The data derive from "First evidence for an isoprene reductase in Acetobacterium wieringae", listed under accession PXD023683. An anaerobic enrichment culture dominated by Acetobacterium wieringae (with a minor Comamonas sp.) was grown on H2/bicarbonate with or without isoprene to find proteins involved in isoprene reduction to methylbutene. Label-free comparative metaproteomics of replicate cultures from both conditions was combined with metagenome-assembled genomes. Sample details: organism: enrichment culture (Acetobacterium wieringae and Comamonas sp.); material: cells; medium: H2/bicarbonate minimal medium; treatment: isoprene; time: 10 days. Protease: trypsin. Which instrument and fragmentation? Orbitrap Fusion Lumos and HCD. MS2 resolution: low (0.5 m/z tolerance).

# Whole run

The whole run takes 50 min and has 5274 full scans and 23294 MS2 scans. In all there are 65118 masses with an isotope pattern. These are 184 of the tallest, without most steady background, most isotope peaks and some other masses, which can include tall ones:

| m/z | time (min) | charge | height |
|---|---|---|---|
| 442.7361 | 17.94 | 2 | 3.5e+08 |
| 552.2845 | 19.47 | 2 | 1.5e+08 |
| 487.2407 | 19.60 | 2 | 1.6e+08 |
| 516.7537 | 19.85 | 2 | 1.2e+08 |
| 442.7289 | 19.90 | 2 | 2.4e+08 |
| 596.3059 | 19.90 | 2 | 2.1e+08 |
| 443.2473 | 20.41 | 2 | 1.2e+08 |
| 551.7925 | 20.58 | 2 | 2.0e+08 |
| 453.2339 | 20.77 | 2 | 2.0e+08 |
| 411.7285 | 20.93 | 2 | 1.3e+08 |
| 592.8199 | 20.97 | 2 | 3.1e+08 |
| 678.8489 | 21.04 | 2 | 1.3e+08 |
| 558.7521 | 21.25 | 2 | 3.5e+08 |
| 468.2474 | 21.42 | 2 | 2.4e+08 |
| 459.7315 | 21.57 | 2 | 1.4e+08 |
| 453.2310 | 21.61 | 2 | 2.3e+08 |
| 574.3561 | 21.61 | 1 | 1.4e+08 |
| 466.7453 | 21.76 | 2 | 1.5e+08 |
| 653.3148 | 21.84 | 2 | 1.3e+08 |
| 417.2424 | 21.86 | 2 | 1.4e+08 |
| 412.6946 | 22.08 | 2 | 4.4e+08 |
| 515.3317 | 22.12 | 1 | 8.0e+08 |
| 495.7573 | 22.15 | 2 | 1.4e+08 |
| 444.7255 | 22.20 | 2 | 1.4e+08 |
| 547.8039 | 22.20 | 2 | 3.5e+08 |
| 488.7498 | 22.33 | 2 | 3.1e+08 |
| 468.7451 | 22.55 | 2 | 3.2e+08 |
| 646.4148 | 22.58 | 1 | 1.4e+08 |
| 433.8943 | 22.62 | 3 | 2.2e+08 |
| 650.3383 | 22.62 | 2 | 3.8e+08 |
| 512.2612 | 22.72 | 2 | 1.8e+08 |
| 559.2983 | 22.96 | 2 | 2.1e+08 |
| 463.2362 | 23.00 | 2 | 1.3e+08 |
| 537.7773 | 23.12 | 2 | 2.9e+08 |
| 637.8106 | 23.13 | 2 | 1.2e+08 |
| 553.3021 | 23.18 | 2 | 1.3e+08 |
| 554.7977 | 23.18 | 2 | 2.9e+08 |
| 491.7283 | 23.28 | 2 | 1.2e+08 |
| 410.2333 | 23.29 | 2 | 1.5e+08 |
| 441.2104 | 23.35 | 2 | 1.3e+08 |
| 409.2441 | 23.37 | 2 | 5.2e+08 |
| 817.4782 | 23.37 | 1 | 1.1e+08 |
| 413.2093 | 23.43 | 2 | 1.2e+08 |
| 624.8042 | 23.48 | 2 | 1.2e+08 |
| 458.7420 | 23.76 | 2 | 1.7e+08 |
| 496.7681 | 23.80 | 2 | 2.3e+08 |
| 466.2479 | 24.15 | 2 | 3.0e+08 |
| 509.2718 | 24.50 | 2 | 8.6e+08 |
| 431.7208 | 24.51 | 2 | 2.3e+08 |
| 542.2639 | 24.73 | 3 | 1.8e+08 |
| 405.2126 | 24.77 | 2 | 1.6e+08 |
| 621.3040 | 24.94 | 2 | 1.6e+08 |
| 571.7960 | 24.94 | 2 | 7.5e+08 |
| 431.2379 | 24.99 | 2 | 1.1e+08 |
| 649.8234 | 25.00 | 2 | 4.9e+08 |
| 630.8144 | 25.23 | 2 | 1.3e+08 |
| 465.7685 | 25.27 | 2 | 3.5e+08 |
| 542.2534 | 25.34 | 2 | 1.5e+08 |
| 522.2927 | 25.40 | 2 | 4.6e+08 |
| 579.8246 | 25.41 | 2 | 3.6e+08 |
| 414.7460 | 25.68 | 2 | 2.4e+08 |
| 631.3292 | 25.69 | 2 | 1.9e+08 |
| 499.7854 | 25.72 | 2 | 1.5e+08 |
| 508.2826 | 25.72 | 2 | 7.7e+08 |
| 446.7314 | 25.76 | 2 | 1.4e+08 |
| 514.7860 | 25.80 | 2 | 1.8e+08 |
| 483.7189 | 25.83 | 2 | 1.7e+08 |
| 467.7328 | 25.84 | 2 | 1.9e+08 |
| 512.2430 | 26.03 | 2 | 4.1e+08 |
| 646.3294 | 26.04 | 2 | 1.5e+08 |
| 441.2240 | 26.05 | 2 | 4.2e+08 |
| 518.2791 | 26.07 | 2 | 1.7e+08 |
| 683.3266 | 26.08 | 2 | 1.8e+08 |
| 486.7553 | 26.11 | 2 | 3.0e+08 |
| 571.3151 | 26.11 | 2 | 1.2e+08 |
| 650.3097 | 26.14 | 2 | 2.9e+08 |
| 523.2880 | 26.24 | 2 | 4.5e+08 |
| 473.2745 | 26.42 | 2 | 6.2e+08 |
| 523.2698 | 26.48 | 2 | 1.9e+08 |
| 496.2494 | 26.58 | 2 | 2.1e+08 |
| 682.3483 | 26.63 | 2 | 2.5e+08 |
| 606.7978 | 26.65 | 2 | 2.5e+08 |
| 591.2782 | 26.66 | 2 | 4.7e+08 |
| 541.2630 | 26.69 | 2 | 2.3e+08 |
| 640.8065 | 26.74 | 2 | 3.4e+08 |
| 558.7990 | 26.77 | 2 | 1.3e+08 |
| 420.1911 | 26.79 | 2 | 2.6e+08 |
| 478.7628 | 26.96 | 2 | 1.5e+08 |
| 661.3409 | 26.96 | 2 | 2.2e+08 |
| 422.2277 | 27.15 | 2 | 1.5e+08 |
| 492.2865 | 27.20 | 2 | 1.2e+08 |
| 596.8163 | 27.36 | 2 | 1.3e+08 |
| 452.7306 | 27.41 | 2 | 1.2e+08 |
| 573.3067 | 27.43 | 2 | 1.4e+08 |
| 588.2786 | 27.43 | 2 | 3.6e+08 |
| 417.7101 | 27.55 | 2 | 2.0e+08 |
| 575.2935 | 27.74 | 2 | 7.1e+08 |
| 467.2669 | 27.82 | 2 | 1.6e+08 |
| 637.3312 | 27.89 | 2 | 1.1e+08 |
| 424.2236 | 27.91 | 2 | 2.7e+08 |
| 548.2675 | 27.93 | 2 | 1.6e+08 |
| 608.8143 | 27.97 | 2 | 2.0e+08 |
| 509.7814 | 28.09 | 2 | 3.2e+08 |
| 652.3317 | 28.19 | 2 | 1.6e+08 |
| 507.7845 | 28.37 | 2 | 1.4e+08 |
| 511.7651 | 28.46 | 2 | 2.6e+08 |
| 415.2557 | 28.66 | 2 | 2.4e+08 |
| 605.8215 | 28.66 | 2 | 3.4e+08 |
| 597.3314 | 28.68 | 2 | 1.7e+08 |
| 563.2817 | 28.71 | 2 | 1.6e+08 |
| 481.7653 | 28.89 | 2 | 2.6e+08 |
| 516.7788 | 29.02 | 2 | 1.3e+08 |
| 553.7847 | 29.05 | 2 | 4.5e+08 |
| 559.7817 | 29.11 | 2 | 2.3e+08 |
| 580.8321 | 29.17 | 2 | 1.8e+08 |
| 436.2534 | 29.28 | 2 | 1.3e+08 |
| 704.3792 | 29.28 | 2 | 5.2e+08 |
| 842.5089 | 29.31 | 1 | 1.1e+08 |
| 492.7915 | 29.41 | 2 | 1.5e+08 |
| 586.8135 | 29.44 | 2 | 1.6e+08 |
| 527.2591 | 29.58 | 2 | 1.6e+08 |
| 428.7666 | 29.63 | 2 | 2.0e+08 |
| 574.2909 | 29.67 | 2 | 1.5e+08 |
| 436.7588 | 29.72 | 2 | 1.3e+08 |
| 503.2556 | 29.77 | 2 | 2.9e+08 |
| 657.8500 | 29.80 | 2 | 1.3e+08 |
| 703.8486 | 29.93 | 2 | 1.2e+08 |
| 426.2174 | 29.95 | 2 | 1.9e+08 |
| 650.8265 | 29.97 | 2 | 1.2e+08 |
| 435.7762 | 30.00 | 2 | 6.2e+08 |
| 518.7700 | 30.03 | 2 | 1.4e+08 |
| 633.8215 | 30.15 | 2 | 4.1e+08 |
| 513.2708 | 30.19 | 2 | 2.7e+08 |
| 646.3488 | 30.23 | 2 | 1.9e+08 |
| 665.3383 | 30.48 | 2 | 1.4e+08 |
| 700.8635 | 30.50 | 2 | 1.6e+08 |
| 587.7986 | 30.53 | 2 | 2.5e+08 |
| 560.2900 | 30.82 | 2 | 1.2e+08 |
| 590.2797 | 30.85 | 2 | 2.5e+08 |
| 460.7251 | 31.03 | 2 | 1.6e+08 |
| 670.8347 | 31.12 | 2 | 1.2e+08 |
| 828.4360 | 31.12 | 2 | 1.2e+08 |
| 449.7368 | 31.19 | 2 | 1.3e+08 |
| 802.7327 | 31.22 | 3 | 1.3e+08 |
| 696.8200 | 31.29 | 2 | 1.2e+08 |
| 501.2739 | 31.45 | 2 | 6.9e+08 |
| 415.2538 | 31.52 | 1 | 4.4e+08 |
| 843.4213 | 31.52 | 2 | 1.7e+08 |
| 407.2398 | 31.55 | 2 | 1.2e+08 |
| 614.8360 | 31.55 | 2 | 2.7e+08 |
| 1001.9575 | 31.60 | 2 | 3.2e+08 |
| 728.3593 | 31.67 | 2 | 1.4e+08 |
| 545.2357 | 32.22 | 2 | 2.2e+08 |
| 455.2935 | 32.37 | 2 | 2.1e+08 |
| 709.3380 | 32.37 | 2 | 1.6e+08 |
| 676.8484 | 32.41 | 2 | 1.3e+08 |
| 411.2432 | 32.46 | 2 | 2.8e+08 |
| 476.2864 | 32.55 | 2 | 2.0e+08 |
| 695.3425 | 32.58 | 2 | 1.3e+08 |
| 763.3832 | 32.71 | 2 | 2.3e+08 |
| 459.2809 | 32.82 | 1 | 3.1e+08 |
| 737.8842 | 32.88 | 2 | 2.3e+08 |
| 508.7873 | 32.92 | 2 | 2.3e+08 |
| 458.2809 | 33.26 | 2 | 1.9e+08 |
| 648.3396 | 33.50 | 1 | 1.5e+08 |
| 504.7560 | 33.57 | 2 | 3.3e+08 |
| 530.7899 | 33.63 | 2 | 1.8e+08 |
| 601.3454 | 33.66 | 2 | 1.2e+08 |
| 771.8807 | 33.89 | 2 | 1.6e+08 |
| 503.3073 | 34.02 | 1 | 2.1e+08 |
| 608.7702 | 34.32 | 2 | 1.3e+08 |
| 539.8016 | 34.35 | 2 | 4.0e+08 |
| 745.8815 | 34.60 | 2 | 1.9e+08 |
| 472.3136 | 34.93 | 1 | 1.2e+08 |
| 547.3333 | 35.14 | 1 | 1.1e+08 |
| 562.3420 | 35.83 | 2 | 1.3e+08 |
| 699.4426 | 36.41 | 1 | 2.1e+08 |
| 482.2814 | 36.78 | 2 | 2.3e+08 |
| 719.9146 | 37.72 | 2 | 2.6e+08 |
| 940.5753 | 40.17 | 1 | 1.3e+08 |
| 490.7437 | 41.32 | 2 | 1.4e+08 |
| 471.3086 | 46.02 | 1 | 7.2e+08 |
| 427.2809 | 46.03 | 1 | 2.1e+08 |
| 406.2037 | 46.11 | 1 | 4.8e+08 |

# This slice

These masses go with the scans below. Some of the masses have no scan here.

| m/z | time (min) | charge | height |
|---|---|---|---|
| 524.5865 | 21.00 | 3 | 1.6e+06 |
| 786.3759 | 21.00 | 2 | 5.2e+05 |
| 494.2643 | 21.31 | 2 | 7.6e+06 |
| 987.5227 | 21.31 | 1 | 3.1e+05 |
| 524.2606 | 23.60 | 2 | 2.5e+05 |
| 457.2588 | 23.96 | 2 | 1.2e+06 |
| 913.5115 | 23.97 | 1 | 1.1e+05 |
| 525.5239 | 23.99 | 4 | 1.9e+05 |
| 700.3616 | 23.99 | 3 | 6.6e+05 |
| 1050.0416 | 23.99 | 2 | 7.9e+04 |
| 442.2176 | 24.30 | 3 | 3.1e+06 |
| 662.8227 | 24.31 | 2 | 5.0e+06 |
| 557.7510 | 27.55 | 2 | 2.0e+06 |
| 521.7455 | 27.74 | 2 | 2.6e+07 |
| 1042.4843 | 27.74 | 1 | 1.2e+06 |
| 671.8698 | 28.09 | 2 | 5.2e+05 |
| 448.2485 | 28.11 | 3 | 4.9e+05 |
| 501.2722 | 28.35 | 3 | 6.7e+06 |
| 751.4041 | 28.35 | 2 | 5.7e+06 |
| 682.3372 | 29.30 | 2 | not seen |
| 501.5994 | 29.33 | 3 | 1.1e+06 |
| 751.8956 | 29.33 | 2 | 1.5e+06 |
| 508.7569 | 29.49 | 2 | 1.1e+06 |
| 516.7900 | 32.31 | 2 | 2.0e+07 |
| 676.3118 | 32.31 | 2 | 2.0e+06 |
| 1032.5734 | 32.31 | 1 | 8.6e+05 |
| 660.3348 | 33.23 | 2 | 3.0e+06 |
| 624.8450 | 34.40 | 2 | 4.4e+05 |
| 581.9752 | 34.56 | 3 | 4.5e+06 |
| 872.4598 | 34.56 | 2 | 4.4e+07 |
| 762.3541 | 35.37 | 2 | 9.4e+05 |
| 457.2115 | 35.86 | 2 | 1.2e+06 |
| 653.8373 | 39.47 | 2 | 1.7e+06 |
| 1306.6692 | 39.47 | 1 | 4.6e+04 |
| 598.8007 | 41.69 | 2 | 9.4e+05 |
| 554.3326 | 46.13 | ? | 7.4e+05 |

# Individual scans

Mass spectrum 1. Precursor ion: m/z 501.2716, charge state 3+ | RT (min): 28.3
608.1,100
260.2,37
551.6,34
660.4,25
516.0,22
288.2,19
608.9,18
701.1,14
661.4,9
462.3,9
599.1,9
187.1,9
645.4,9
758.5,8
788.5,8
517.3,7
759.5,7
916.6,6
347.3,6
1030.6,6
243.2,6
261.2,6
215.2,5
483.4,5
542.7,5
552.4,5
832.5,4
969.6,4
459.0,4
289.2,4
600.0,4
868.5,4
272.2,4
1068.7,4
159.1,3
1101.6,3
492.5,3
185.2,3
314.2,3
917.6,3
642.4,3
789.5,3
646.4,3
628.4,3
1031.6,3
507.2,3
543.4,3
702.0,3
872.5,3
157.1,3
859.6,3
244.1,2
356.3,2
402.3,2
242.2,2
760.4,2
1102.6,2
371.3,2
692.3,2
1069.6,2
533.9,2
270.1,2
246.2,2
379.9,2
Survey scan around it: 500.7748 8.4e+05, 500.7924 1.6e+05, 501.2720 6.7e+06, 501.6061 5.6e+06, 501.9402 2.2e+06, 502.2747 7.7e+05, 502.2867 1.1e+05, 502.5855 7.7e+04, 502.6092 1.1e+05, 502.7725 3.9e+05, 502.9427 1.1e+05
Sequences that fit:
- TWLANGAKPTDTVK (confidence 99%)
Fragment matches: 608.1: y12^2, 260.2: a2, 551.6: y11^2, 660.4: y6, 516.0: y10^2, 288.2: b2, 701.1: y13^2, 661.4: y6 isotope, 462.3: y4, 599.1: y12-H2O^2, 788.5: y7, 916.6: y9, 347.3: y3, 1030.6: y10, 459.0: y9^2, 159.1: immonium W, 1101.6: y11, 917.6: y9 isotope, 642.4: y6-H2O, 789.5: y7 isotope, 1031.6: y10 isotope, 859.6: y8, 1102.6: y11 isotope, 270.1: b2-H2O, 246.2: y2

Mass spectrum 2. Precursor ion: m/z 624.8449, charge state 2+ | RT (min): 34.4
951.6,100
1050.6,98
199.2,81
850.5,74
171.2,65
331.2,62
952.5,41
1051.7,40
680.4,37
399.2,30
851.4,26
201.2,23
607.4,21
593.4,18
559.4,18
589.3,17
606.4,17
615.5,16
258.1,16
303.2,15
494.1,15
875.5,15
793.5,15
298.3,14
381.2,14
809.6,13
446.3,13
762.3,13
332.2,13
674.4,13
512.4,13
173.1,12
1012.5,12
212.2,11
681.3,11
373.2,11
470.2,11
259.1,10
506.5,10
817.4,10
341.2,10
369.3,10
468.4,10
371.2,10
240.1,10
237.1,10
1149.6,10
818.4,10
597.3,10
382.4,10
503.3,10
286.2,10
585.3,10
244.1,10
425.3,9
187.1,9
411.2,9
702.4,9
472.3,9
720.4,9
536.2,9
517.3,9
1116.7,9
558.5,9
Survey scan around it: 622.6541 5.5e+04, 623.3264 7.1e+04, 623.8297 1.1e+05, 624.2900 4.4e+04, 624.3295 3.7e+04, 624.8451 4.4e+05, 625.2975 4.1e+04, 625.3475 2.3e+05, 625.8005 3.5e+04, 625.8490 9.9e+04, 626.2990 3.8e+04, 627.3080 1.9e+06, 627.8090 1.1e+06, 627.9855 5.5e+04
Sequences that fit:
- VVVTGISFDPSK (confidence 99%)
Fragment matches: 951.6: y9, 1050.6: y10, 199.2: b2, 850.5: y8, 171.2: a2, 331.2: y3, 952.5: y9 isotope, 1051.7: y10 isotope, 680.4: y6, 399.2: b4, 851.4: y8 isotope, 593.4: y5, 793.5: y7, 298.3: b3, 381.2: b4-H2O, 446.3: y4, 681.3: y6 isotope, 371.2: a4, 1149.6: y11

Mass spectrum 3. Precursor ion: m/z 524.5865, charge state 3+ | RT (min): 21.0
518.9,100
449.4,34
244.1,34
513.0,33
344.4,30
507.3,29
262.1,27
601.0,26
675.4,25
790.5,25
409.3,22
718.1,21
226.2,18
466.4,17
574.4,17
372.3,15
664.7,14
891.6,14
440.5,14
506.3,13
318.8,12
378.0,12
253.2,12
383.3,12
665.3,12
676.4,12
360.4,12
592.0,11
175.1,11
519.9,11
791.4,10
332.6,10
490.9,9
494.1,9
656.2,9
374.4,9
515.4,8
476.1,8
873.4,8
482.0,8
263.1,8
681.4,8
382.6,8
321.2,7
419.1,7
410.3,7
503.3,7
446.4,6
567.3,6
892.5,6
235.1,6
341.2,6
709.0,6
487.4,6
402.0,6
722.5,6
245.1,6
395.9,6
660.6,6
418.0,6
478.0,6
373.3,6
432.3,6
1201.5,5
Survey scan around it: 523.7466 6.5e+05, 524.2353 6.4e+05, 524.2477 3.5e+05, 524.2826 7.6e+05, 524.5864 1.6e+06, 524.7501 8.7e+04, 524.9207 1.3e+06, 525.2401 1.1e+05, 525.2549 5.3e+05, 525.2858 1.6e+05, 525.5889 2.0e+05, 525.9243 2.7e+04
Sequences that fit:
- HDKWNTDTSDKPK (confidence 99%)
Fragment matches: 518.9: precursor-H2O^3, 449.4: b7^2, 244.1: y2, 601.0: b10^2, 675.4: y6, 790.5: y7, 718.1: y12^2, 226.2: y2-H2O or y6^3, 574.4: y5, 372.3: y3, 664.7: b11^2, 891.6: y8, 253.2: b2, 676.4: y6 isotope, 592.0: b10-H2O^2, 791.4: y7 isotope, 490.9: b8-H2O^2, 476.1: b12^3, 681.4: b5, 503.3: y9^2, 446.4: y8^2, 567.3: b4, 892.5: y8 isotope, 235.1: b2-H2O, 341.2: b5^2, 709.0: y12-H2O^2, 487.4: y4, 395.9: y7^2, 660.6: y11^2, 373.3: y3 isotope

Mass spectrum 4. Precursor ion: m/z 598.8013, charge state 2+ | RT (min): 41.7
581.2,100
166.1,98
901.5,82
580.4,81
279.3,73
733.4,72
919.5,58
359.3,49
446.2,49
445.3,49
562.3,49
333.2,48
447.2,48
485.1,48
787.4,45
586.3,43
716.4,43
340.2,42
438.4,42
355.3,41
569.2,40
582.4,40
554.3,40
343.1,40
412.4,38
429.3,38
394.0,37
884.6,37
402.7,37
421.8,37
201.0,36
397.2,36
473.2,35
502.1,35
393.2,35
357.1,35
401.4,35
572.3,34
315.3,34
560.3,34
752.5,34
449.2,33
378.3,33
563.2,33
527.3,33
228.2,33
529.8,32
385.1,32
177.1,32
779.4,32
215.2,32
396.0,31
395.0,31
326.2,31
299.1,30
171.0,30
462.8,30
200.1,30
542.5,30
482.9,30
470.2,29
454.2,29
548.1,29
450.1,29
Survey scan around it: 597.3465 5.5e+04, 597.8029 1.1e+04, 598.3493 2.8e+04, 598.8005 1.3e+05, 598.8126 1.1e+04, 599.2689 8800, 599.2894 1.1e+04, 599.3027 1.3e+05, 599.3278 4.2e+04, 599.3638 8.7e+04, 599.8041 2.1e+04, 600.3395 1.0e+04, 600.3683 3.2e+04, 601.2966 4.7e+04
Sequences that fit: not identified

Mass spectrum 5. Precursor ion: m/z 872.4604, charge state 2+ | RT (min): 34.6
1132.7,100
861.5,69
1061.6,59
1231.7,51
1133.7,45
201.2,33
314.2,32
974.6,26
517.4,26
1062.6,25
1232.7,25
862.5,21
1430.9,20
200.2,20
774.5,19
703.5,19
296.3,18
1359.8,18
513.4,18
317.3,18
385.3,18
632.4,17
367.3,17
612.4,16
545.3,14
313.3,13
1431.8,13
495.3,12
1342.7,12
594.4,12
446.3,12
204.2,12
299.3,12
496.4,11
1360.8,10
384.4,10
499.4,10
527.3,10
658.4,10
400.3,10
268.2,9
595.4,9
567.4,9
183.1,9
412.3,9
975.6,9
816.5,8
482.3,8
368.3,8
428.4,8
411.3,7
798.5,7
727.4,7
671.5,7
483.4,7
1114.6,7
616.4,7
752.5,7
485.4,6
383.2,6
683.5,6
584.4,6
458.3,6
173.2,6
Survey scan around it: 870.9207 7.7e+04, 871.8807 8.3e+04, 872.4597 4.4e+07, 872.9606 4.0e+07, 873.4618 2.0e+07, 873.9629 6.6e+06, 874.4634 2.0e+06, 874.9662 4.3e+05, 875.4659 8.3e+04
Sequences that fit:
- EAIAQVASISAADAEIGK (confidence 99%)
Fragment matches: 1132.7: y12, 861.5: y9, 1061.6: y11, 1231.7: y13, 1133.7: y12 isotope, 201.2: b2, 314.2: b3, 974.6: y10, 517.4: y5, 1062.6: y11 isotope, 1232.7: y13 isotope, 862.5: y9 isotope, 1430.9: y15, 774.5: y8, 703.5: y7, 296.3: b3-H2O, 1359.8: y14, 513.4: b5, 317.3: y3, 385.3: b4, 632.4: y6, 367.3: b4-H2O, 612.4: b6, 1431.8: y15 isotope, 495.3: b5-H2O, 1342.7: y14-NH3, 594.4: b6-H2O, 446.3: y4, 204.2: y2, 299.3: y3-H2O, 1360.8: y14 isotope, 499.4: y5-H2O, 183.1: b2-H2O, 975.6: y10 isotope, 428.4: y4-H2O, 671.5: y14-H2O^2, 1114.6: y12-H2O, 616.4: y13^2, 752.5: b8-H2O, 485.4: a5, 683.5: b7, 584.4: a6, 173.2: a2

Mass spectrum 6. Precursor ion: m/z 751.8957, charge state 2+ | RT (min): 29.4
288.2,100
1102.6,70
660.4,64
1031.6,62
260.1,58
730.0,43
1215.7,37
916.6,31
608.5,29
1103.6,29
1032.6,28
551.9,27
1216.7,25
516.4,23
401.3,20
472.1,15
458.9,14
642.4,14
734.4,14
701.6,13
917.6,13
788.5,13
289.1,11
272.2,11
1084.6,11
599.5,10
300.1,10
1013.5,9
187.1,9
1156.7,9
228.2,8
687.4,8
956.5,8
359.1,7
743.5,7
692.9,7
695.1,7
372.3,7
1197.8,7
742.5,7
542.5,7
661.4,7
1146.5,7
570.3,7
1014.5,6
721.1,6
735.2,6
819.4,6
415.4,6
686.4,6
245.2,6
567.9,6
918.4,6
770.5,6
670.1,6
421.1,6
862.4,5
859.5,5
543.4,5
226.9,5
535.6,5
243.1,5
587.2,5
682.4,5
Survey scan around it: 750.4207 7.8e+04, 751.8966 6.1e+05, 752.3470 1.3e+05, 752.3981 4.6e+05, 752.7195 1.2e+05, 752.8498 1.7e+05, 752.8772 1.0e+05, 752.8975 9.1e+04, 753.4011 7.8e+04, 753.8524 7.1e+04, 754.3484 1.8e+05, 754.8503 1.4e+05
Against scan 1, the neutral mass is about 0.98 Da heavier. The peaks in common include that scan's y7, y8, y9, y9^2, y10^2, y11^2, y12^2 and y13^2.
Sequences that fit:
- TWLAN(deam)GAKPTDTVK (confidence 99%)
Fragment matches: 288.2: b2, 1102.6: y11, 660.4: y6, 1031.6: y10, 260.1: a2, 1215.7: y12, 916.6: y9, 608.5: y12^2, 1103.6: y11 isotope, 1032.6: y10 isotope, 551.9: y11^2, 1216.7: y12 isotope, 516.4: y10^2, 401.3: b3, 458.9: y9^2, 642.4: y6-H2O, 701.6: y13^2, 917.6: y9 isotope, 788.5: y7, 1084.6: y11-H2O, 599.5: y12-H2O^2, 1013.5: y10-H2O or a10, 1156.7: b11, 228.2: y2-H2O, 687.4: a7, 1197.8: y12-H2O, 661.4: y6 isotope, 570.3: b5-NH3, 770.5: y7-H2O, 859.5: y8

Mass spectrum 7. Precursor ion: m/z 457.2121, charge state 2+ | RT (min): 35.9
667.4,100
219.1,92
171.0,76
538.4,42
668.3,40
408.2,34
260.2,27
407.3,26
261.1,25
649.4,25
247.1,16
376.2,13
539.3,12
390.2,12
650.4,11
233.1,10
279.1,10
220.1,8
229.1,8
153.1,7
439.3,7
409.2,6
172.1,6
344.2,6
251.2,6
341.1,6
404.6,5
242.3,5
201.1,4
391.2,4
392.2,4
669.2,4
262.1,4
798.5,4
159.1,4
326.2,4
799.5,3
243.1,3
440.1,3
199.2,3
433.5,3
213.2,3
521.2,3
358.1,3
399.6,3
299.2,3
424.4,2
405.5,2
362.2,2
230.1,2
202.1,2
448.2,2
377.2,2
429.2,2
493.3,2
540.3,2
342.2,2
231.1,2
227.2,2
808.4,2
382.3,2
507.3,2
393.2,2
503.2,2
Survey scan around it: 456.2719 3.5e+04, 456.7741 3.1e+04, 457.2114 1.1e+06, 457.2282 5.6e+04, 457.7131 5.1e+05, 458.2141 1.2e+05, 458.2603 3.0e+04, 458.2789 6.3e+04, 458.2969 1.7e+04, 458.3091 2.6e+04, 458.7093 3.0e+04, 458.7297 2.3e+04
Sequences that fit:
- DMEMFLK (confidence 98%)
Fragment matches: 667.4: y5, 219.1: a2, 538.4: y4, 668.3: y5 isotope, 260.2: y2, 407.3: y3, 649.4: y5-H2O, 247.1: b2, 376.2: b3, 539.3: y4 isotope, 390.2: y3-NH3, 229.1: b2-H2O, 242.3: y2-H2O, 391.2: y3-NH3 isotope, 798.5: y6, 358.1: b3-H2O, 377.2: b3 isotope, 507.3: b4

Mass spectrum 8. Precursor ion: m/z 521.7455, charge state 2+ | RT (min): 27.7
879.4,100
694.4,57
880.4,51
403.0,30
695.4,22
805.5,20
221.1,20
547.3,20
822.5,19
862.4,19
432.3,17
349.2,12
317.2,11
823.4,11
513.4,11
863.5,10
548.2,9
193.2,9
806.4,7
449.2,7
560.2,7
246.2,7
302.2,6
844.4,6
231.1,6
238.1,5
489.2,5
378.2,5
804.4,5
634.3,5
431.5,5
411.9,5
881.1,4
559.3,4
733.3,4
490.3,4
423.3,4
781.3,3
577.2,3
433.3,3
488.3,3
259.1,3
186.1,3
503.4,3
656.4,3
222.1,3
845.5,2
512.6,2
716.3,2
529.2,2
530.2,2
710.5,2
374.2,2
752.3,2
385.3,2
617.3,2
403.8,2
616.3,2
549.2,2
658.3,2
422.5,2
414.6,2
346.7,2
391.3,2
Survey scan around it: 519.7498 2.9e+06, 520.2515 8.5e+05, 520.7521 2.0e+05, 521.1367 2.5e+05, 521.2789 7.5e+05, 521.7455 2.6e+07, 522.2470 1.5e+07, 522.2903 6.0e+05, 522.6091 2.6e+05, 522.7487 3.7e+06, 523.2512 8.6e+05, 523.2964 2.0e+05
Sequences that fit:
- YGQFDDAVK (confidence 99%)
Fragment matches: 879.4: y8, 694.4: y6, 880.4: y8 isotope, 403.0: y7-H2O^2, 695.4: y6 isotope, 805.5: y7-NH3, 221.1: b2, 547.3: y5, 822.5: y7, 862.4: y8-NH3, 432.3: y4, 349.2: b3, 317.2: y3, 823.4: y7 isotope, 863.5: y8-NH3 isotope, 548.2: y5 isotope, 193.2: a2, 806.4: y7-NH3 isotope, 246.2: y2, 804.4: y7-H2O, 433.3: y4 isotope, 529.2: y5-H2O

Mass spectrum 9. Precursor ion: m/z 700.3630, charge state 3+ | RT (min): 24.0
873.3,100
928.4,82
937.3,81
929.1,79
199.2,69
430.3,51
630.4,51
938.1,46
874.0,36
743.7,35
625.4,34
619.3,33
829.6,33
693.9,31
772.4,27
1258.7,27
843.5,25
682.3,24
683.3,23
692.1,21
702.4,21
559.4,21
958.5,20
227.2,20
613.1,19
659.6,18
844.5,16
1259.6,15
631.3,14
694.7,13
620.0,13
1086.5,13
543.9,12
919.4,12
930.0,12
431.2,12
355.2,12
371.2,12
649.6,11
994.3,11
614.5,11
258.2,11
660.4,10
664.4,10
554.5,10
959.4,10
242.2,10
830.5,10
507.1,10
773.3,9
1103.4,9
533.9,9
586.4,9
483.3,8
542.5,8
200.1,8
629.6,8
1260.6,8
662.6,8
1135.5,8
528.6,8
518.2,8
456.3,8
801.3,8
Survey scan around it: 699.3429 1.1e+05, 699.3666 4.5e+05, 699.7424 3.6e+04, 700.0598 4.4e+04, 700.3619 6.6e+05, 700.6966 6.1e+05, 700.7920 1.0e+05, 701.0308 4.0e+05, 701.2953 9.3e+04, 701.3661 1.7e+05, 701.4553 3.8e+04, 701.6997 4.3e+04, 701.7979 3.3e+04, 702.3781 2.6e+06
Sequences that fit:
- LIQSGDVKGDKDAAAAEPASR (confidence 99%)
Fragment matches: 873.3: y18^2, 937.3: y19^2, 199.2: a2, 430.3: y4, 630.4: y6, 743.7: y15^2, 625.4: y19^3, 829.6: y17^2, 693.9: y14^2, 772.4: y8, 1258.7: y13, 843.5: y9, 559.4: y5, 958.5: y10, 227.2: b2, 844.5: y9 isotope, 1259.6: y13 isotope, 631.3: y6 isotope, 620.0: b12-H2O^2, 1086.5: y11, 543.9: y11^2, 919.4: b19^2, 431.2: y4 isotope, 355.2: b3, 664.4: b13^2, 959.4: y10 isotope, 773.3: y8 isotope, 801.3: y16^2

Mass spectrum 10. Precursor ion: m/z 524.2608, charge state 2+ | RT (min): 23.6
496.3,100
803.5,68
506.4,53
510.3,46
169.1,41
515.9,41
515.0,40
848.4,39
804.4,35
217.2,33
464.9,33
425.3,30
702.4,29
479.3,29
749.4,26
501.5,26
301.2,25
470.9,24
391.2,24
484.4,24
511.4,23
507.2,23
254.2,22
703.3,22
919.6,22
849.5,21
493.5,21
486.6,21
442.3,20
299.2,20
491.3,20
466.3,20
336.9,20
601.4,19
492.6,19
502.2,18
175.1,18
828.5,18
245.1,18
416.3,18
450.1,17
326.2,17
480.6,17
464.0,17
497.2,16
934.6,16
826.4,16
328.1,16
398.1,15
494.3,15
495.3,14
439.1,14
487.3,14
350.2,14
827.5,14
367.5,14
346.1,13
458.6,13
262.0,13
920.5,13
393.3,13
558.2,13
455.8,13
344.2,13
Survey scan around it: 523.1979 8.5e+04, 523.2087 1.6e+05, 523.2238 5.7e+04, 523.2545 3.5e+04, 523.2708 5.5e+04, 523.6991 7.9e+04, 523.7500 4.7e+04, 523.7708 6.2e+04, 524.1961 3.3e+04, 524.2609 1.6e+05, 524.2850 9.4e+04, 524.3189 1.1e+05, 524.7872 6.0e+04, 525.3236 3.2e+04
Sequences that fit:
- LMTTGQN(deam)GPK (confidence 98%)
Fragment matches: 803.5: y8, 515.0: precursor-H2O^2, 217.2: a2, 702.4: y7, 301.2: y3, 601.4: y6, 245.1: b2, 416.3: y4, 934.6: y9, 328.1: b3-H2O, 346.1: b3

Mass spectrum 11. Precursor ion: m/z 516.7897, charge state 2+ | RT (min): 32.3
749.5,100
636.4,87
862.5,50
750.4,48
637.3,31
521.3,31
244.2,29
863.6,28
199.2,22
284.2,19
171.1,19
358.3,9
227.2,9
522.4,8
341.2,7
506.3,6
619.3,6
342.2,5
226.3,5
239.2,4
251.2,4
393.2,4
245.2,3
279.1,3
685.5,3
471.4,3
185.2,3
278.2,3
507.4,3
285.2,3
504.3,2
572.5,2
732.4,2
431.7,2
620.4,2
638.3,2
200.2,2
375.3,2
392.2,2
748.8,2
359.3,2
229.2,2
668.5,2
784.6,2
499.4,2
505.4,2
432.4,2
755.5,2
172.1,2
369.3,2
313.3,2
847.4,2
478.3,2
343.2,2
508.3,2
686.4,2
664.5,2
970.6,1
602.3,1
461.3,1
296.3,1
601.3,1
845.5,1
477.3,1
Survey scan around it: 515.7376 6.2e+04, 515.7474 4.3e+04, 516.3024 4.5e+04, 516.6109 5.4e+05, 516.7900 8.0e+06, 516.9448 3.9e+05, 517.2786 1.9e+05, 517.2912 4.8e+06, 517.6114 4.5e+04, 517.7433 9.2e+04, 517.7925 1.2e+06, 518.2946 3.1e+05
Sequences that fit:
- GIIIDYNPK (confidence 99%)
Fragment matches: 749.5: y6, 636.4: y5, 862.5: y7, 750.4: y6 isotope, 637.3: y5 isotope, 521.3: y4, 244.2: y2, 863.6: y7 isotope, 284.2: b3, 171.1: b2, 358.3: y3, 227.2: y2-NH3, 522.4: y4 isotope, 341.2: y3-NH3, 619.3: y5-NH3, 226.3: y2-H2O, 504.3: y4-NH3, 732.4: y6-NH3, 431.7: y7^2, 620.4: y5-NH3 isotope, 359.3: y3 isotope

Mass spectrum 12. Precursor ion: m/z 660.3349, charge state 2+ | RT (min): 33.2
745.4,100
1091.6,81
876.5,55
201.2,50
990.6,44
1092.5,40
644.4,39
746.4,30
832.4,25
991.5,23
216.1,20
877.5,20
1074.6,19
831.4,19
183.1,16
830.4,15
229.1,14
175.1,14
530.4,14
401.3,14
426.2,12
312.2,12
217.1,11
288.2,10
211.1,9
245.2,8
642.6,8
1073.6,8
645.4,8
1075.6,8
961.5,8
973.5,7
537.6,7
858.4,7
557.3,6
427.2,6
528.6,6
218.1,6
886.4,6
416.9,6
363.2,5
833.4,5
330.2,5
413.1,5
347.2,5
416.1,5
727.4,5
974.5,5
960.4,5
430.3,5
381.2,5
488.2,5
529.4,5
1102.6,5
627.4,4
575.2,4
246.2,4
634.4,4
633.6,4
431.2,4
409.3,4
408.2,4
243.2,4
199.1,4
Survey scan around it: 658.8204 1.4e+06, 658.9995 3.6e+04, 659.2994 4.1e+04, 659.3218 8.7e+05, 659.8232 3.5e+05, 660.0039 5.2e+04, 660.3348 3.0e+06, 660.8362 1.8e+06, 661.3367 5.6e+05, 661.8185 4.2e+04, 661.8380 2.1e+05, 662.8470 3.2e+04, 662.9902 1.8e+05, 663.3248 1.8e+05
Sequences that fit:
- EVTNMTNELLR (confidence 99%)
Fragment matches: 745.4: y6, 1091.6: y9, 876.5: y7, 201.2: a2, 990.6: y8, 1092.5: y9 isotope, 644.4: y5, 746.4: y6 isotope, 991.5: y8 isotope, 877.5: y7 isotope, 1074.6: y9-NH3, 229.1: b2, 175.1: y1, 530.4: y4, 401.3: y3, 426.2: b4-H2O, 312.2: b3-H2O, 288.2: y2, 211.1: b2-H2O, 1073.6: y9-H2O, 645.4: y5 isotope, 1075.6: y9-NH3 isotope, 973.5: y8-NH3, 858.4: y7-H2O, 557.3: b5-H2O, 330.2: b3, 727.4: y6-H2O, 974.5: y8-NH3 isotope, 627.4: y5-NH3, 575.2: b5

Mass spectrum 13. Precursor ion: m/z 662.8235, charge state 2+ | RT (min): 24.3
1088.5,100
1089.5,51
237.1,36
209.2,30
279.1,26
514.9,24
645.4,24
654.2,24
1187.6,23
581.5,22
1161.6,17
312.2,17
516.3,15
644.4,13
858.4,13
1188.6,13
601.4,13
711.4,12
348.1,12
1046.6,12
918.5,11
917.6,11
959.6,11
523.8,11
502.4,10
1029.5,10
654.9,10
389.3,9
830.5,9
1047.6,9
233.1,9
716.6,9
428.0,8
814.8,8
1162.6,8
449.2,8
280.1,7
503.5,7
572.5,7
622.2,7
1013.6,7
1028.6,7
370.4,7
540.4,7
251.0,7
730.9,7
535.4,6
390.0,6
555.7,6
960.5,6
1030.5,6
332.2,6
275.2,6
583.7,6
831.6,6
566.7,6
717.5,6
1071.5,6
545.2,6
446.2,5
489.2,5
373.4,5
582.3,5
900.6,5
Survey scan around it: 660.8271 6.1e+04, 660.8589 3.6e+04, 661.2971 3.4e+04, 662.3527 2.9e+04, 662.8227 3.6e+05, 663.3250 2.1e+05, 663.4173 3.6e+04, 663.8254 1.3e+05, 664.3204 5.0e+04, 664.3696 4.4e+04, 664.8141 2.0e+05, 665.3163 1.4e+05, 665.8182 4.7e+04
Sequences that fit:
- HVETFGNVEHR (confidence 99%)
Fragment matches: 1088.5: y9, 1089.5: y9 isotope, 237.1: b2, 209.2: a2, 1187.6: y10, 312.2: y2, 858.4: y7, 1188.6: y10 isotope, 711.4: y6, 348.1: b3-H2O, 959.6: y8, 449.2: b4-H2O, 1013.6: b9, 540.4: y4, 960.5: y8 isotope, 1071.5: y9-NH3

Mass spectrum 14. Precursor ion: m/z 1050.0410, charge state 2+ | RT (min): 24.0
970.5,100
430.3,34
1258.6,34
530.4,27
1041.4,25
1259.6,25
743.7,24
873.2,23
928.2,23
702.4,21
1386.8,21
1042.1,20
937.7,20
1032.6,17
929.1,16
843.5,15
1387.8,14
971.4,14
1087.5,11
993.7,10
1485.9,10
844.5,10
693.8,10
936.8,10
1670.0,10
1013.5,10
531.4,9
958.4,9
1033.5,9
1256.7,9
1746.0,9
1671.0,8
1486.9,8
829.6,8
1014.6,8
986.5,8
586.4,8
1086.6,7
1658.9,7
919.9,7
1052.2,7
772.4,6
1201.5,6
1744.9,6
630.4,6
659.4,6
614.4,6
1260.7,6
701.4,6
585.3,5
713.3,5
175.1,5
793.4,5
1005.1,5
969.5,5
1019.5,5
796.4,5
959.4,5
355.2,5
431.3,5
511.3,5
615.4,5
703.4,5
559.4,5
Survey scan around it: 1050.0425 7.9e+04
Same neutral mass as scan 9, in a different charge state and at about the same time. The peaks in common include scan 9's y9, y10, y11, y13, y14^2, y15^2, y17^2 and y18^2.
Sequences that fit:
- LIQSGDVKGDKDAAAAEPASR (confidence 99%)
Fragment matches: 430.3: y4, 1258.6: y13, 1041.4: precursor-H2O^2, 1259.6: y13 isotope, 743.7: y15^2, 873.2: y18^2, 1386.8: y14, 843.5: y9, 1387.8: y14 isotope, 993.7: y20^2, 1485.9: y15, 844.5: y9 isotope, 693.8: y14^2, 1670.0: b17, 1013.5: b10, 958.4: y10, 1256.7: b12, 1671.0: b17 isotope, 1486.9: y15 isotope, 829.6: y17^2, 586.4: a6, 1086.6: y11, 772.4: y8, 1201.5: y12, 1744.9: y18, 630.4: y6, 614.4: b6, 701.4: y7, 713.3: b7, 175.1: y1, 959.4: y10 isotope, 355.2: b3, 431.3: y4 isotope, 559.4: y5

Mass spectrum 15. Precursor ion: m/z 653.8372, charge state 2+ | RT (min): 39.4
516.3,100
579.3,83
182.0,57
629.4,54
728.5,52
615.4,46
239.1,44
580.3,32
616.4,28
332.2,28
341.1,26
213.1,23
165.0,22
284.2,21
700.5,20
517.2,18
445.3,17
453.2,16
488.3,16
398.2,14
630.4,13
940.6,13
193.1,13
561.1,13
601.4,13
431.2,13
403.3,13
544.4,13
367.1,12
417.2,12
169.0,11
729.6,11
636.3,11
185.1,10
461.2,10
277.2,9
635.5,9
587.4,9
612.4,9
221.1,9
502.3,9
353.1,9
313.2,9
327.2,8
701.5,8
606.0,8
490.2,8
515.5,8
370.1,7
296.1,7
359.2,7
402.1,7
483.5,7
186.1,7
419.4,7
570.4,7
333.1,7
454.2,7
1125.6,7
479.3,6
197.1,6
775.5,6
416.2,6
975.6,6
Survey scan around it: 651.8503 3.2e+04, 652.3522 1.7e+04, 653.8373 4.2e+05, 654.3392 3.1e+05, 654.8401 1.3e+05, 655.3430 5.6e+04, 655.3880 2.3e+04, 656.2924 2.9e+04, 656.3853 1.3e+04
Sequences that fit:
- VPAYLAIPDAGGY (confidence 99%)
Fragment matches: 516.3: a5, 579.3: y6, 182.0: y1, 728.5: b7, 615.4: b6, 239.1: y2, 580.3: y6 isotope, 700.5: a7, 940.6: b9, 431.2: b4, 403.3: a4, 544.4: b5, 367.1: y4, 169.0: a2, 729.6: b7 isotope, 587.4: a6, 221.1: y2-H2O, 296.1: y3, 1125.6: b12, 197.1: b2

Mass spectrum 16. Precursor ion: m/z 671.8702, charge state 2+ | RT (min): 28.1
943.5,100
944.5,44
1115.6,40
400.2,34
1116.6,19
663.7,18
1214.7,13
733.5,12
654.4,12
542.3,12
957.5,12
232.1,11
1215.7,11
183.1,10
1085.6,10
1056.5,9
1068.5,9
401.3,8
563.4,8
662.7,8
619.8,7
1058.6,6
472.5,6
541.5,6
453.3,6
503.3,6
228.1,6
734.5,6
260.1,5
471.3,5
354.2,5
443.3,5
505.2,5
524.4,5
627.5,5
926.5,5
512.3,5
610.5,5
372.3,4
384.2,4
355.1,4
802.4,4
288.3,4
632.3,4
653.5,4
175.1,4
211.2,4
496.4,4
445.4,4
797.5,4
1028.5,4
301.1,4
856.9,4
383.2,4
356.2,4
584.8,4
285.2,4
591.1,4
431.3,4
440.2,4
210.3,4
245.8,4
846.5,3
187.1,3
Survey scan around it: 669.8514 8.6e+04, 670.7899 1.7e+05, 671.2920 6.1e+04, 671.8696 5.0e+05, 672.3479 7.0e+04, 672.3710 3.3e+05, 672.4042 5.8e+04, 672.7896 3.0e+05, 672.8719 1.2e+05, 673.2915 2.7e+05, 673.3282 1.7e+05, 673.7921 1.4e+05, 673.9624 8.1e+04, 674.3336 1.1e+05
Sequences that fit:
- KVGDPITETNLR (confidence 99%)
Fragment matches: 943.5: y8, 944.5: y8 isotope, 1115.6: y10, 400.2: b4, 1116.6: y10 isotope, 663.7: precursor-NH3^2, 1214.7: y11, 733.5: y6, 1215.7: y11 isotope, 401.3: b4 isotope, 1058.6: y9, 472.5: y8^2, 503.3: y4, 228.1: b2, 734.5: y6 isotope, 926.5: y8-NH3, 610.5: b6, 372.3: a4, 384.2: y3-H2O, 288.3: y2, 632.3: y5, 175.1: y1, 211.2: b2-NH3, 383.2: b4-NH3, 285.2: b3, 210.3: b2-H2O, 846.5: y7

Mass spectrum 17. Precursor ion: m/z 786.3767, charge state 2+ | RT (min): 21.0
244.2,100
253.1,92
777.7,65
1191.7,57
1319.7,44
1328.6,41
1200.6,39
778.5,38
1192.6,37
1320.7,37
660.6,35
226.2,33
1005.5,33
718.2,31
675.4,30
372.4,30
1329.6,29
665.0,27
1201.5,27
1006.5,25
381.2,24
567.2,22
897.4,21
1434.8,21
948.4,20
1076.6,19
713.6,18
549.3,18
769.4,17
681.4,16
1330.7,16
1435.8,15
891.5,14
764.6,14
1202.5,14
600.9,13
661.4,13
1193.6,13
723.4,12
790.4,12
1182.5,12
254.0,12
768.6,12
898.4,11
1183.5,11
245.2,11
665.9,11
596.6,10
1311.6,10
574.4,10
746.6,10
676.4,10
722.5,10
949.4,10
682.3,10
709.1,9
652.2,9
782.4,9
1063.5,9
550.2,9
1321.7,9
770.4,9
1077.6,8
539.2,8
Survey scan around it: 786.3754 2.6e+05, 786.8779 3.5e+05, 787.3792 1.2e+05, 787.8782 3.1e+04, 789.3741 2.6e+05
Same neutral mass as scan 3, at another charge and at about the same time. The peaks in common include scan 3's y2, y3, y5, y6, y7, y8, y11^2 and y12^2.
Sequences that fit:
- HDKWNTDTSDKPK (confidence 99%)
Fragment matches: 244.2: y2, 253.1: b2, 777.7: precursor-H2O^2, 1191.7: y10, 1319.7: y11, 1328.6: b11, 1200.6: b10, 1192.6: y10 isotope, 1320.7: y11 isotope, 660.6: y11^2, 226.2: y2-H2O, 1005.5: y9, 718.2: y12^2, 675.4: y6, 372.4: y3, 1329.6: b11 isotope, 665.0: b11^2, 1201.5: b10 isotope, 1006.5: y9 isotope, 381.2: b3, 567.2: b4, 897.4: b7, 1434.8: y12, 713.6: b12^2, 549.3: b4-H2O, 681.4: b5, 1435.8: y12 isotope, 891.5: y8, 600.9: b10^2, 790.4: y7, 1182.5: b10-H2O, 898.4: b7 isotope, 1311.6: b11-NH3, 574.4: y5, 676.4: y6 isotope, 682.3: b5 isotope, 782.4: b6, 550.2: b4-H2O isotope, 539.2: a4

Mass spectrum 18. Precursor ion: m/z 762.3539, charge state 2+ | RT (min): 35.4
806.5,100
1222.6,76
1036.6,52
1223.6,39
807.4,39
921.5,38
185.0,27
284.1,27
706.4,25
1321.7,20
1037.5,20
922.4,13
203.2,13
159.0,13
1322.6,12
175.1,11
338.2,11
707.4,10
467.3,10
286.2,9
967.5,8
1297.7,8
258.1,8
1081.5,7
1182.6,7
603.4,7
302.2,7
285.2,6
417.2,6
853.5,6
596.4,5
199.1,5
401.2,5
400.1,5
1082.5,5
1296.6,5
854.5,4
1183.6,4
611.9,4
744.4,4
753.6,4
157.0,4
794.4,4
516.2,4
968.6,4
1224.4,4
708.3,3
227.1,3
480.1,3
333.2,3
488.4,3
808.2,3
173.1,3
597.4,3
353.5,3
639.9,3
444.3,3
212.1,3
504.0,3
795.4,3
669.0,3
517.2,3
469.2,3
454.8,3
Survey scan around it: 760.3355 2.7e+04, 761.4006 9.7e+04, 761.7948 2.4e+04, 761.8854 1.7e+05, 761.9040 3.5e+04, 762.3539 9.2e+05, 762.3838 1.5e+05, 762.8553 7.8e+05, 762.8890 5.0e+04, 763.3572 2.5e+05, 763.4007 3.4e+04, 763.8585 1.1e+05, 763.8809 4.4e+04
Sequences that fit:
- TTVWDDPIEEYR (confidence 99%)
Fragment matches: 806.5: y6, 1222.6: y9, 1036.6: y8, 1223.6: y9 isotope, 807.4: y6 isotope, 921.5: y7, 185.0: b2-H2O, 284.1: b3-H2O, 1321.7: y10, 1037.5: y8 isotope, 922.4: y7 isotope, 203.2: b2, 159.0: immonium W, 1322.6: y10 isotope, 175.1: y1 or a2, 338.2: y2, 467.3: y3, 603.4: b5, 302.2: b3, 596.4: y4, 611.9: y9^2, 753.6: precursor-H2O^2, 488.4: b4

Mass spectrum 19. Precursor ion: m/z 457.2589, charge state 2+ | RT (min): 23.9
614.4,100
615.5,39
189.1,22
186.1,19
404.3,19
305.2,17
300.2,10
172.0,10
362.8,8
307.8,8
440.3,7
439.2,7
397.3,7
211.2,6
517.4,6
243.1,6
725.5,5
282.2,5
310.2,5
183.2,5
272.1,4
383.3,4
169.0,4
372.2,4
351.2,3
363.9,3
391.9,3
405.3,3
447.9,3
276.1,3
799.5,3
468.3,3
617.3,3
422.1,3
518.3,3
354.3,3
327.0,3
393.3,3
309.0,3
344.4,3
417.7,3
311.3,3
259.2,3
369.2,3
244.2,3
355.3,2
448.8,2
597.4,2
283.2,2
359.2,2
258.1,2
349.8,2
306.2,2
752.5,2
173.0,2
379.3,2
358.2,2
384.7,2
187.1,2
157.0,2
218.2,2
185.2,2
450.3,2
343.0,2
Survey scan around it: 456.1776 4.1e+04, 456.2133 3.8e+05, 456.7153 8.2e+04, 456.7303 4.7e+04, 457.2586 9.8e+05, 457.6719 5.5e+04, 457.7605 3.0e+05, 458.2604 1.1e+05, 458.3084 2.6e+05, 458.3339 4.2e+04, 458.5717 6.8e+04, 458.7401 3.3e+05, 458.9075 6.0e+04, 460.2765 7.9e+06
Sequences that fit:
- GGGQPIVSAK (confidence 99%)
Fragment matches: 614.4: y6, 615.5: y6 isotope, 404.3: y4, 305.2: y3, 300.2: b4, 172.0: b3, 397.3: b5, 517.4: y5, 725.5: y7-NH3, 282.2: b4-H2O, 272.1: a4, 405.3: y4 isotope, 799.5: y8, 597.4: y6-NH3, 379.3: b5-H2O, 218.2: y2

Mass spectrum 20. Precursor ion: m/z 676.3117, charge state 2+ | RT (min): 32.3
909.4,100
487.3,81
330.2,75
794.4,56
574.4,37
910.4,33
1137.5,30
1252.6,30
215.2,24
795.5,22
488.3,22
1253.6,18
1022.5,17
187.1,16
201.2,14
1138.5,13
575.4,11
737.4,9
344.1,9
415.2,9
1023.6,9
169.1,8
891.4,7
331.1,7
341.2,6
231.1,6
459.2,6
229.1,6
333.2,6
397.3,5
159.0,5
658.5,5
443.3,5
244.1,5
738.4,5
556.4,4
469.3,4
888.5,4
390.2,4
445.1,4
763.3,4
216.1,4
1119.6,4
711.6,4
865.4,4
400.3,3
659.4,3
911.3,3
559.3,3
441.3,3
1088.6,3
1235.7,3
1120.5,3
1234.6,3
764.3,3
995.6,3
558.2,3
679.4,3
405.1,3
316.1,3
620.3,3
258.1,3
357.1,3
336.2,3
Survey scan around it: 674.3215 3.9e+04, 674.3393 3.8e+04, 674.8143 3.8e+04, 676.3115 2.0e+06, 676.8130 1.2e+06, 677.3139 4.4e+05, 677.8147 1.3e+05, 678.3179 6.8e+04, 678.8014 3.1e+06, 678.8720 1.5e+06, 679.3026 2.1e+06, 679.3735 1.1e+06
Sequences that fit:
- VDDLDGYSPGWK (confidence 99%)
Fragment matches: 909.4: y8, 487.3: y4, 330.2: b3, 794.4: y7, 574.4: y5, 910.4: y8 isotope, 1137.5: y10, 1252.6: y11, 215.2: b2, 795.5: y7 isotope, 488.3: y4 isotope, 1253.6: y11 isotope, 1022.5: y9, 187.1: a2, 1138.5: y10 isotope, 575.4: y5 isotope, 737.4: y6, 415.2: a4, 1023.6: y9 isotope, 891.4: y8-H2O, 333.2: y2, 159.0: immonium W, 443.3: b4, 738.4: y6 isotope, 556.4: y5-H2O, 469.3: y4-H2O, 390.2: y3, 1119.6: y10-H2O, 865.4: b8, 1234.6: y11-H2O, 558.2: b5

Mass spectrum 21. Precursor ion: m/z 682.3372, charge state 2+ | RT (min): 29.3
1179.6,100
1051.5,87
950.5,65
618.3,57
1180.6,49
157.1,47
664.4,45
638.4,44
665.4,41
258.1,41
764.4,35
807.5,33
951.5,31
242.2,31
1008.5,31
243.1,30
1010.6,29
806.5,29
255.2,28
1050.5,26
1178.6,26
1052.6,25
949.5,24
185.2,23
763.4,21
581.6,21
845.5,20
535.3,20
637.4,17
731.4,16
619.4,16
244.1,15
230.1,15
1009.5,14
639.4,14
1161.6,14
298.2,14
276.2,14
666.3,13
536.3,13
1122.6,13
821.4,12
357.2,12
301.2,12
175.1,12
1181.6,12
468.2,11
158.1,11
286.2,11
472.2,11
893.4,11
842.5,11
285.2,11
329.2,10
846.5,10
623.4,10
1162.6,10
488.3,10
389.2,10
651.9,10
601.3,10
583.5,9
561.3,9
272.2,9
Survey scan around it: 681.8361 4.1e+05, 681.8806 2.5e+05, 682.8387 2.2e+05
Sequences that fit:
- AIGATGEVEQMTR picked at isotope +1 (confidence 75%)
- AIGATGEVEQ(deam)MTR (confidence 20%)
A deamidated peptide is hard to tell from a heavier isotope of the unmodified one.
Fragment matches for the leading candidate: 157.1: a2 or y1-H2O, 664.4: y5, 242.2: b3, 1050.5: y9, 1178.6: y11, 949.5: y8, 185.2: b2, 763.4: y6, 535.3: y4, 276.2: y2, 175.1: y1, 285.2: a4, 389.2: y3-H2O, 561.3: y10^2

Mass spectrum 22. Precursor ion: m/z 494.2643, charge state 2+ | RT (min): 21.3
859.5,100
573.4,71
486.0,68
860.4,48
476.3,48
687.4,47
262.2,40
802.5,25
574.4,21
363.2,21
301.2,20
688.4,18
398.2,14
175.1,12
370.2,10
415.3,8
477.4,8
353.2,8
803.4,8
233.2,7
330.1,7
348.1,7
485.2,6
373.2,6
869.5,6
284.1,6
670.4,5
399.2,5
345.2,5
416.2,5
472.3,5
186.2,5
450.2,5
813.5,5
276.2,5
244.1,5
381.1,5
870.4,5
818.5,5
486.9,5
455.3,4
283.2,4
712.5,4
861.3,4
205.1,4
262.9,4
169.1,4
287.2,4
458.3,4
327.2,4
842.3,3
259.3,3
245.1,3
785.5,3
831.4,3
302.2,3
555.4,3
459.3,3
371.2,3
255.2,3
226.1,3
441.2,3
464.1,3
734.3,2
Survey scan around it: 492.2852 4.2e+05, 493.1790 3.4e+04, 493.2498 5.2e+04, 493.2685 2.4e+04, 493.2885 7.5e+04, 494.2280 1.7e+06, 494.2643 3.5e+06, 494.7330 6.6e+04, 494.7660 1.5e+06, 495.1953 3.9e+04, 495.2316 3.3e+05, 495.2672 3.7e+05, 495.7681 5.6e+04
Sequences that fit:
- KGDNPSITR (confidence 99%)
Fragment matches: 859.5: y8, 573.4: y5, 860.4: y8 isotope, 476.3: y4, 687.4: y6, 802.5: y7, 574.4: y5 isotope, 301.2: b3, 688.4: y6 isotope, 398.2: b4-NH3, 175.1: y1, 415.3: b4, 477.4: y4 isotope, 803.4: y7 isotope, 284.1: b3-NH3, 670.4: y6-NH3, 186.2: b2, 813.5: b8, 276.2: y2, 283.2: b3-H2O, 712.5: b7, 169.1: b2-NH3, 287.2: y5^2, 458.3: y4-H2O, 259.3: y2-NH3, 555.4: y5-H2O

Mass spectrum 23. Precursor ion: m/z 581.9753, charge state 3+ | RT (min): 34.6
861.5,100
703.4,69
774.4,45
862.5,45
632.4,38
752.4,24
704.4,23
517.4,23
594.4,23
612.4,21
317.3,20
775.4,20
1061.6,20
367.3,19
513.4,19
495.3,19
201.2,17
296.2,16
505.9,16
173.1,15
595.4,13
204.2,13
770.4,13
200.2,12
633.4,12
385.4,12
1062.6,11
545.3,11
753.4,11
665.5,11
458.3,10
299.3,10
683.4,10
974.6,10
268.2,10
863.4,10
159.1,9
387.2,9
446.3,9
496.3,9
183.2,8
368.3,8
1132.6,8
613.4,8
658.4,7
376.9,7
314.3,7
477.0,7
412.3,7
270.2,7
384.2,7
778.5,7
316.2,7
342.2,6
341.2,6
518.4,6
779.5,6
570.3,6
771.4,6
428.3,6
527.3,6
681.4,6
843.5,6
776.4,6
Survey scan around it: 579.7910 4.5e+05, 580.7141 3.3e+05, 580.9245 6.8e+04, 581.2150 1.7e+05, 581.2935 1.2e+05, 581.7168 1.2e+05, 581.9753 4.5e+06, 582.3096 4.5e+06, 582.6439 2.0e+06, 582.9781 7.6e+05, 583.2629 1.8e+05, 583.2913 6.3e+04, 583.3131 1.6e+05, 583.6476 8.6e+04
Same neutral mass as scan 5, in a different charge state and at about the same time. Shared peaks include that scan's y5, y6, y7, y8, y9, y10, y11 and y12.
Sequences that fit:
- EAIAQVASISAADAEIGK (confidence 99%)
Fragment matches: 861.5: y9, 703.4: y7, 774.4: y8, 862.5: y9 isotope, 632.4: y6, 752.4: b8-H2O, 704.4: y7 isotope, 517.4: y5, 594.4: b6-H2O, 612.4: b6, 317.3: y3, 775.4: y8 isotope, 1061.6: y11, 367.3: b4-H2O, 513.4: b5, 495.3: b5-H2O, 201.2: b2, 296.2: b3-H2O, 173.1: a2, 204.2: y2, 770.4: b8, 633.4: y6 isotope, 385.4: b4, 1062.6: y11 isotope, 665.5: b7-H2O, 299.3: y3-H2O, 683.4: b7, 974.6: y10, 446.3: y4, 183.2: b2-H2O, 1132.6: y12, 613.4: b6 isotope, 314.3: b3, 477.0: b10-H2O^2, 518.4: y5 isotope, 771.4: b8 isotope, 428.3: y4-H2O, 843.5: y9-H2O

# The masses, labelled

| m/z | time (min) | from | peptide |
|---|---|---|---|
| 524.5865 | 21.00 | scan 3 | HDKWNTDTSDKPK |
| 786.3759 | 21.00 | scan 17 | HDKWNTDTSDKPK |
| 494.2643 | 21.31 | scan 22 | KGDNPSITR |
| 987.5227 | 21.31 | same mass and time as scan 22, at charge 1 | KGDNPSITR |
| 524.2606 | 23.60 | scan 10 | LMTTGQN(deam)GPK |
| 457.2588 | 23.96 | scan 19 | GGGQPIVSAK |
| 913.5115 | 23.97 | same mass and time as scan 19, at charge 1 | GGGQPIVSAK |
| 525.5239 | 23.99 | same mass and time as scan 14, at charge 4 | LIQSGDVKGDKDAAAAEPASR |
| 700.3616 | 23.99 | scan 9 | LIQSGDVKGDKDAAAAEPASR |
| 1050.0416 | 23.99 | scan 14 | LIQSGDVKGDKDAAAAEPASR |
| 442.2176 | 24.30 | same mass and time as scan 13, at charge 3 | HVETFGNVEHR |
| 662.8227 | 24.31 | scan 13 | HVETFGNVEHR |
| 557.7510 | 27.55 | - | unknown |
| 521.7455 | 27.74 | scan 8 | YGQFDDAVK |
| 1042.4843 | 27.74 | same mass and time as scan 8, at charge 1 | YGQFDDAVK |
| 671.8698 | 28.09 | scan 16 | KVGDPITETNLR |
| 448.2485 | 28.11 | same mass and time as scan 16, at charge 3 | KVGDPITETNLR |
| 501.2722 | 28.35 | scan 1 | TWLANGAKPTDTVK |
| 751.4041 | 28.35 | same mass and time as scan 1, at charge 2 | TWLANGAKPTDTVK |
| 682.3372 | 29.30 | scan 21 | AIGATGEVEQMTR picked at isotope +1 (uncertain) |
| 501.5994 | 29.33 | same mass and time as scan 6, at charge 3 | TWLAN(deam)GAKPTDTVK |
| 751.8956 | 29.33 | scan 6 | TWLAN(deam)GAKPTDTVK |
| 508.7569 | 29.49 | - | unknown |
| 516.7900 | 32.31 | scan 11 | GIIIDYNPK |
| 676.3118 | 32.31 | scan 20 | VDDLDGYSPGWK |
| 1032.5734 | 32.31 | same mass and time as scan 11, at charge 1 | GIIIDYNPK |
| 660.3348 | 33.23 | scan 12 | EVTNMTNELLR |
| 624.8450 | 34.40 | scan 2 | VVVTGISFDPSK |
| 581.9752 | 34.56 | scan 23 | EAIAQVASISAADAEIGK |
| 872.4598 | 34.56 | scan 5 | EAIAQVASISAADAEIGK |
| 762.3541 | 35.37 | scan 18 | TTVWDDPIEEYR |
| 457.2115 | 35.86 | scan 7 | DMEMFLK |
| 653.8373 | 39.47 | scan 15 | VPAYLAIPDAGGY |
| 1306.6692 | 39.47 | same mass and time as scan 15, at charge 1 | VPAYLAIPDAGGY |
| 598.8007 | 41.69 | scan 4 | unknown |
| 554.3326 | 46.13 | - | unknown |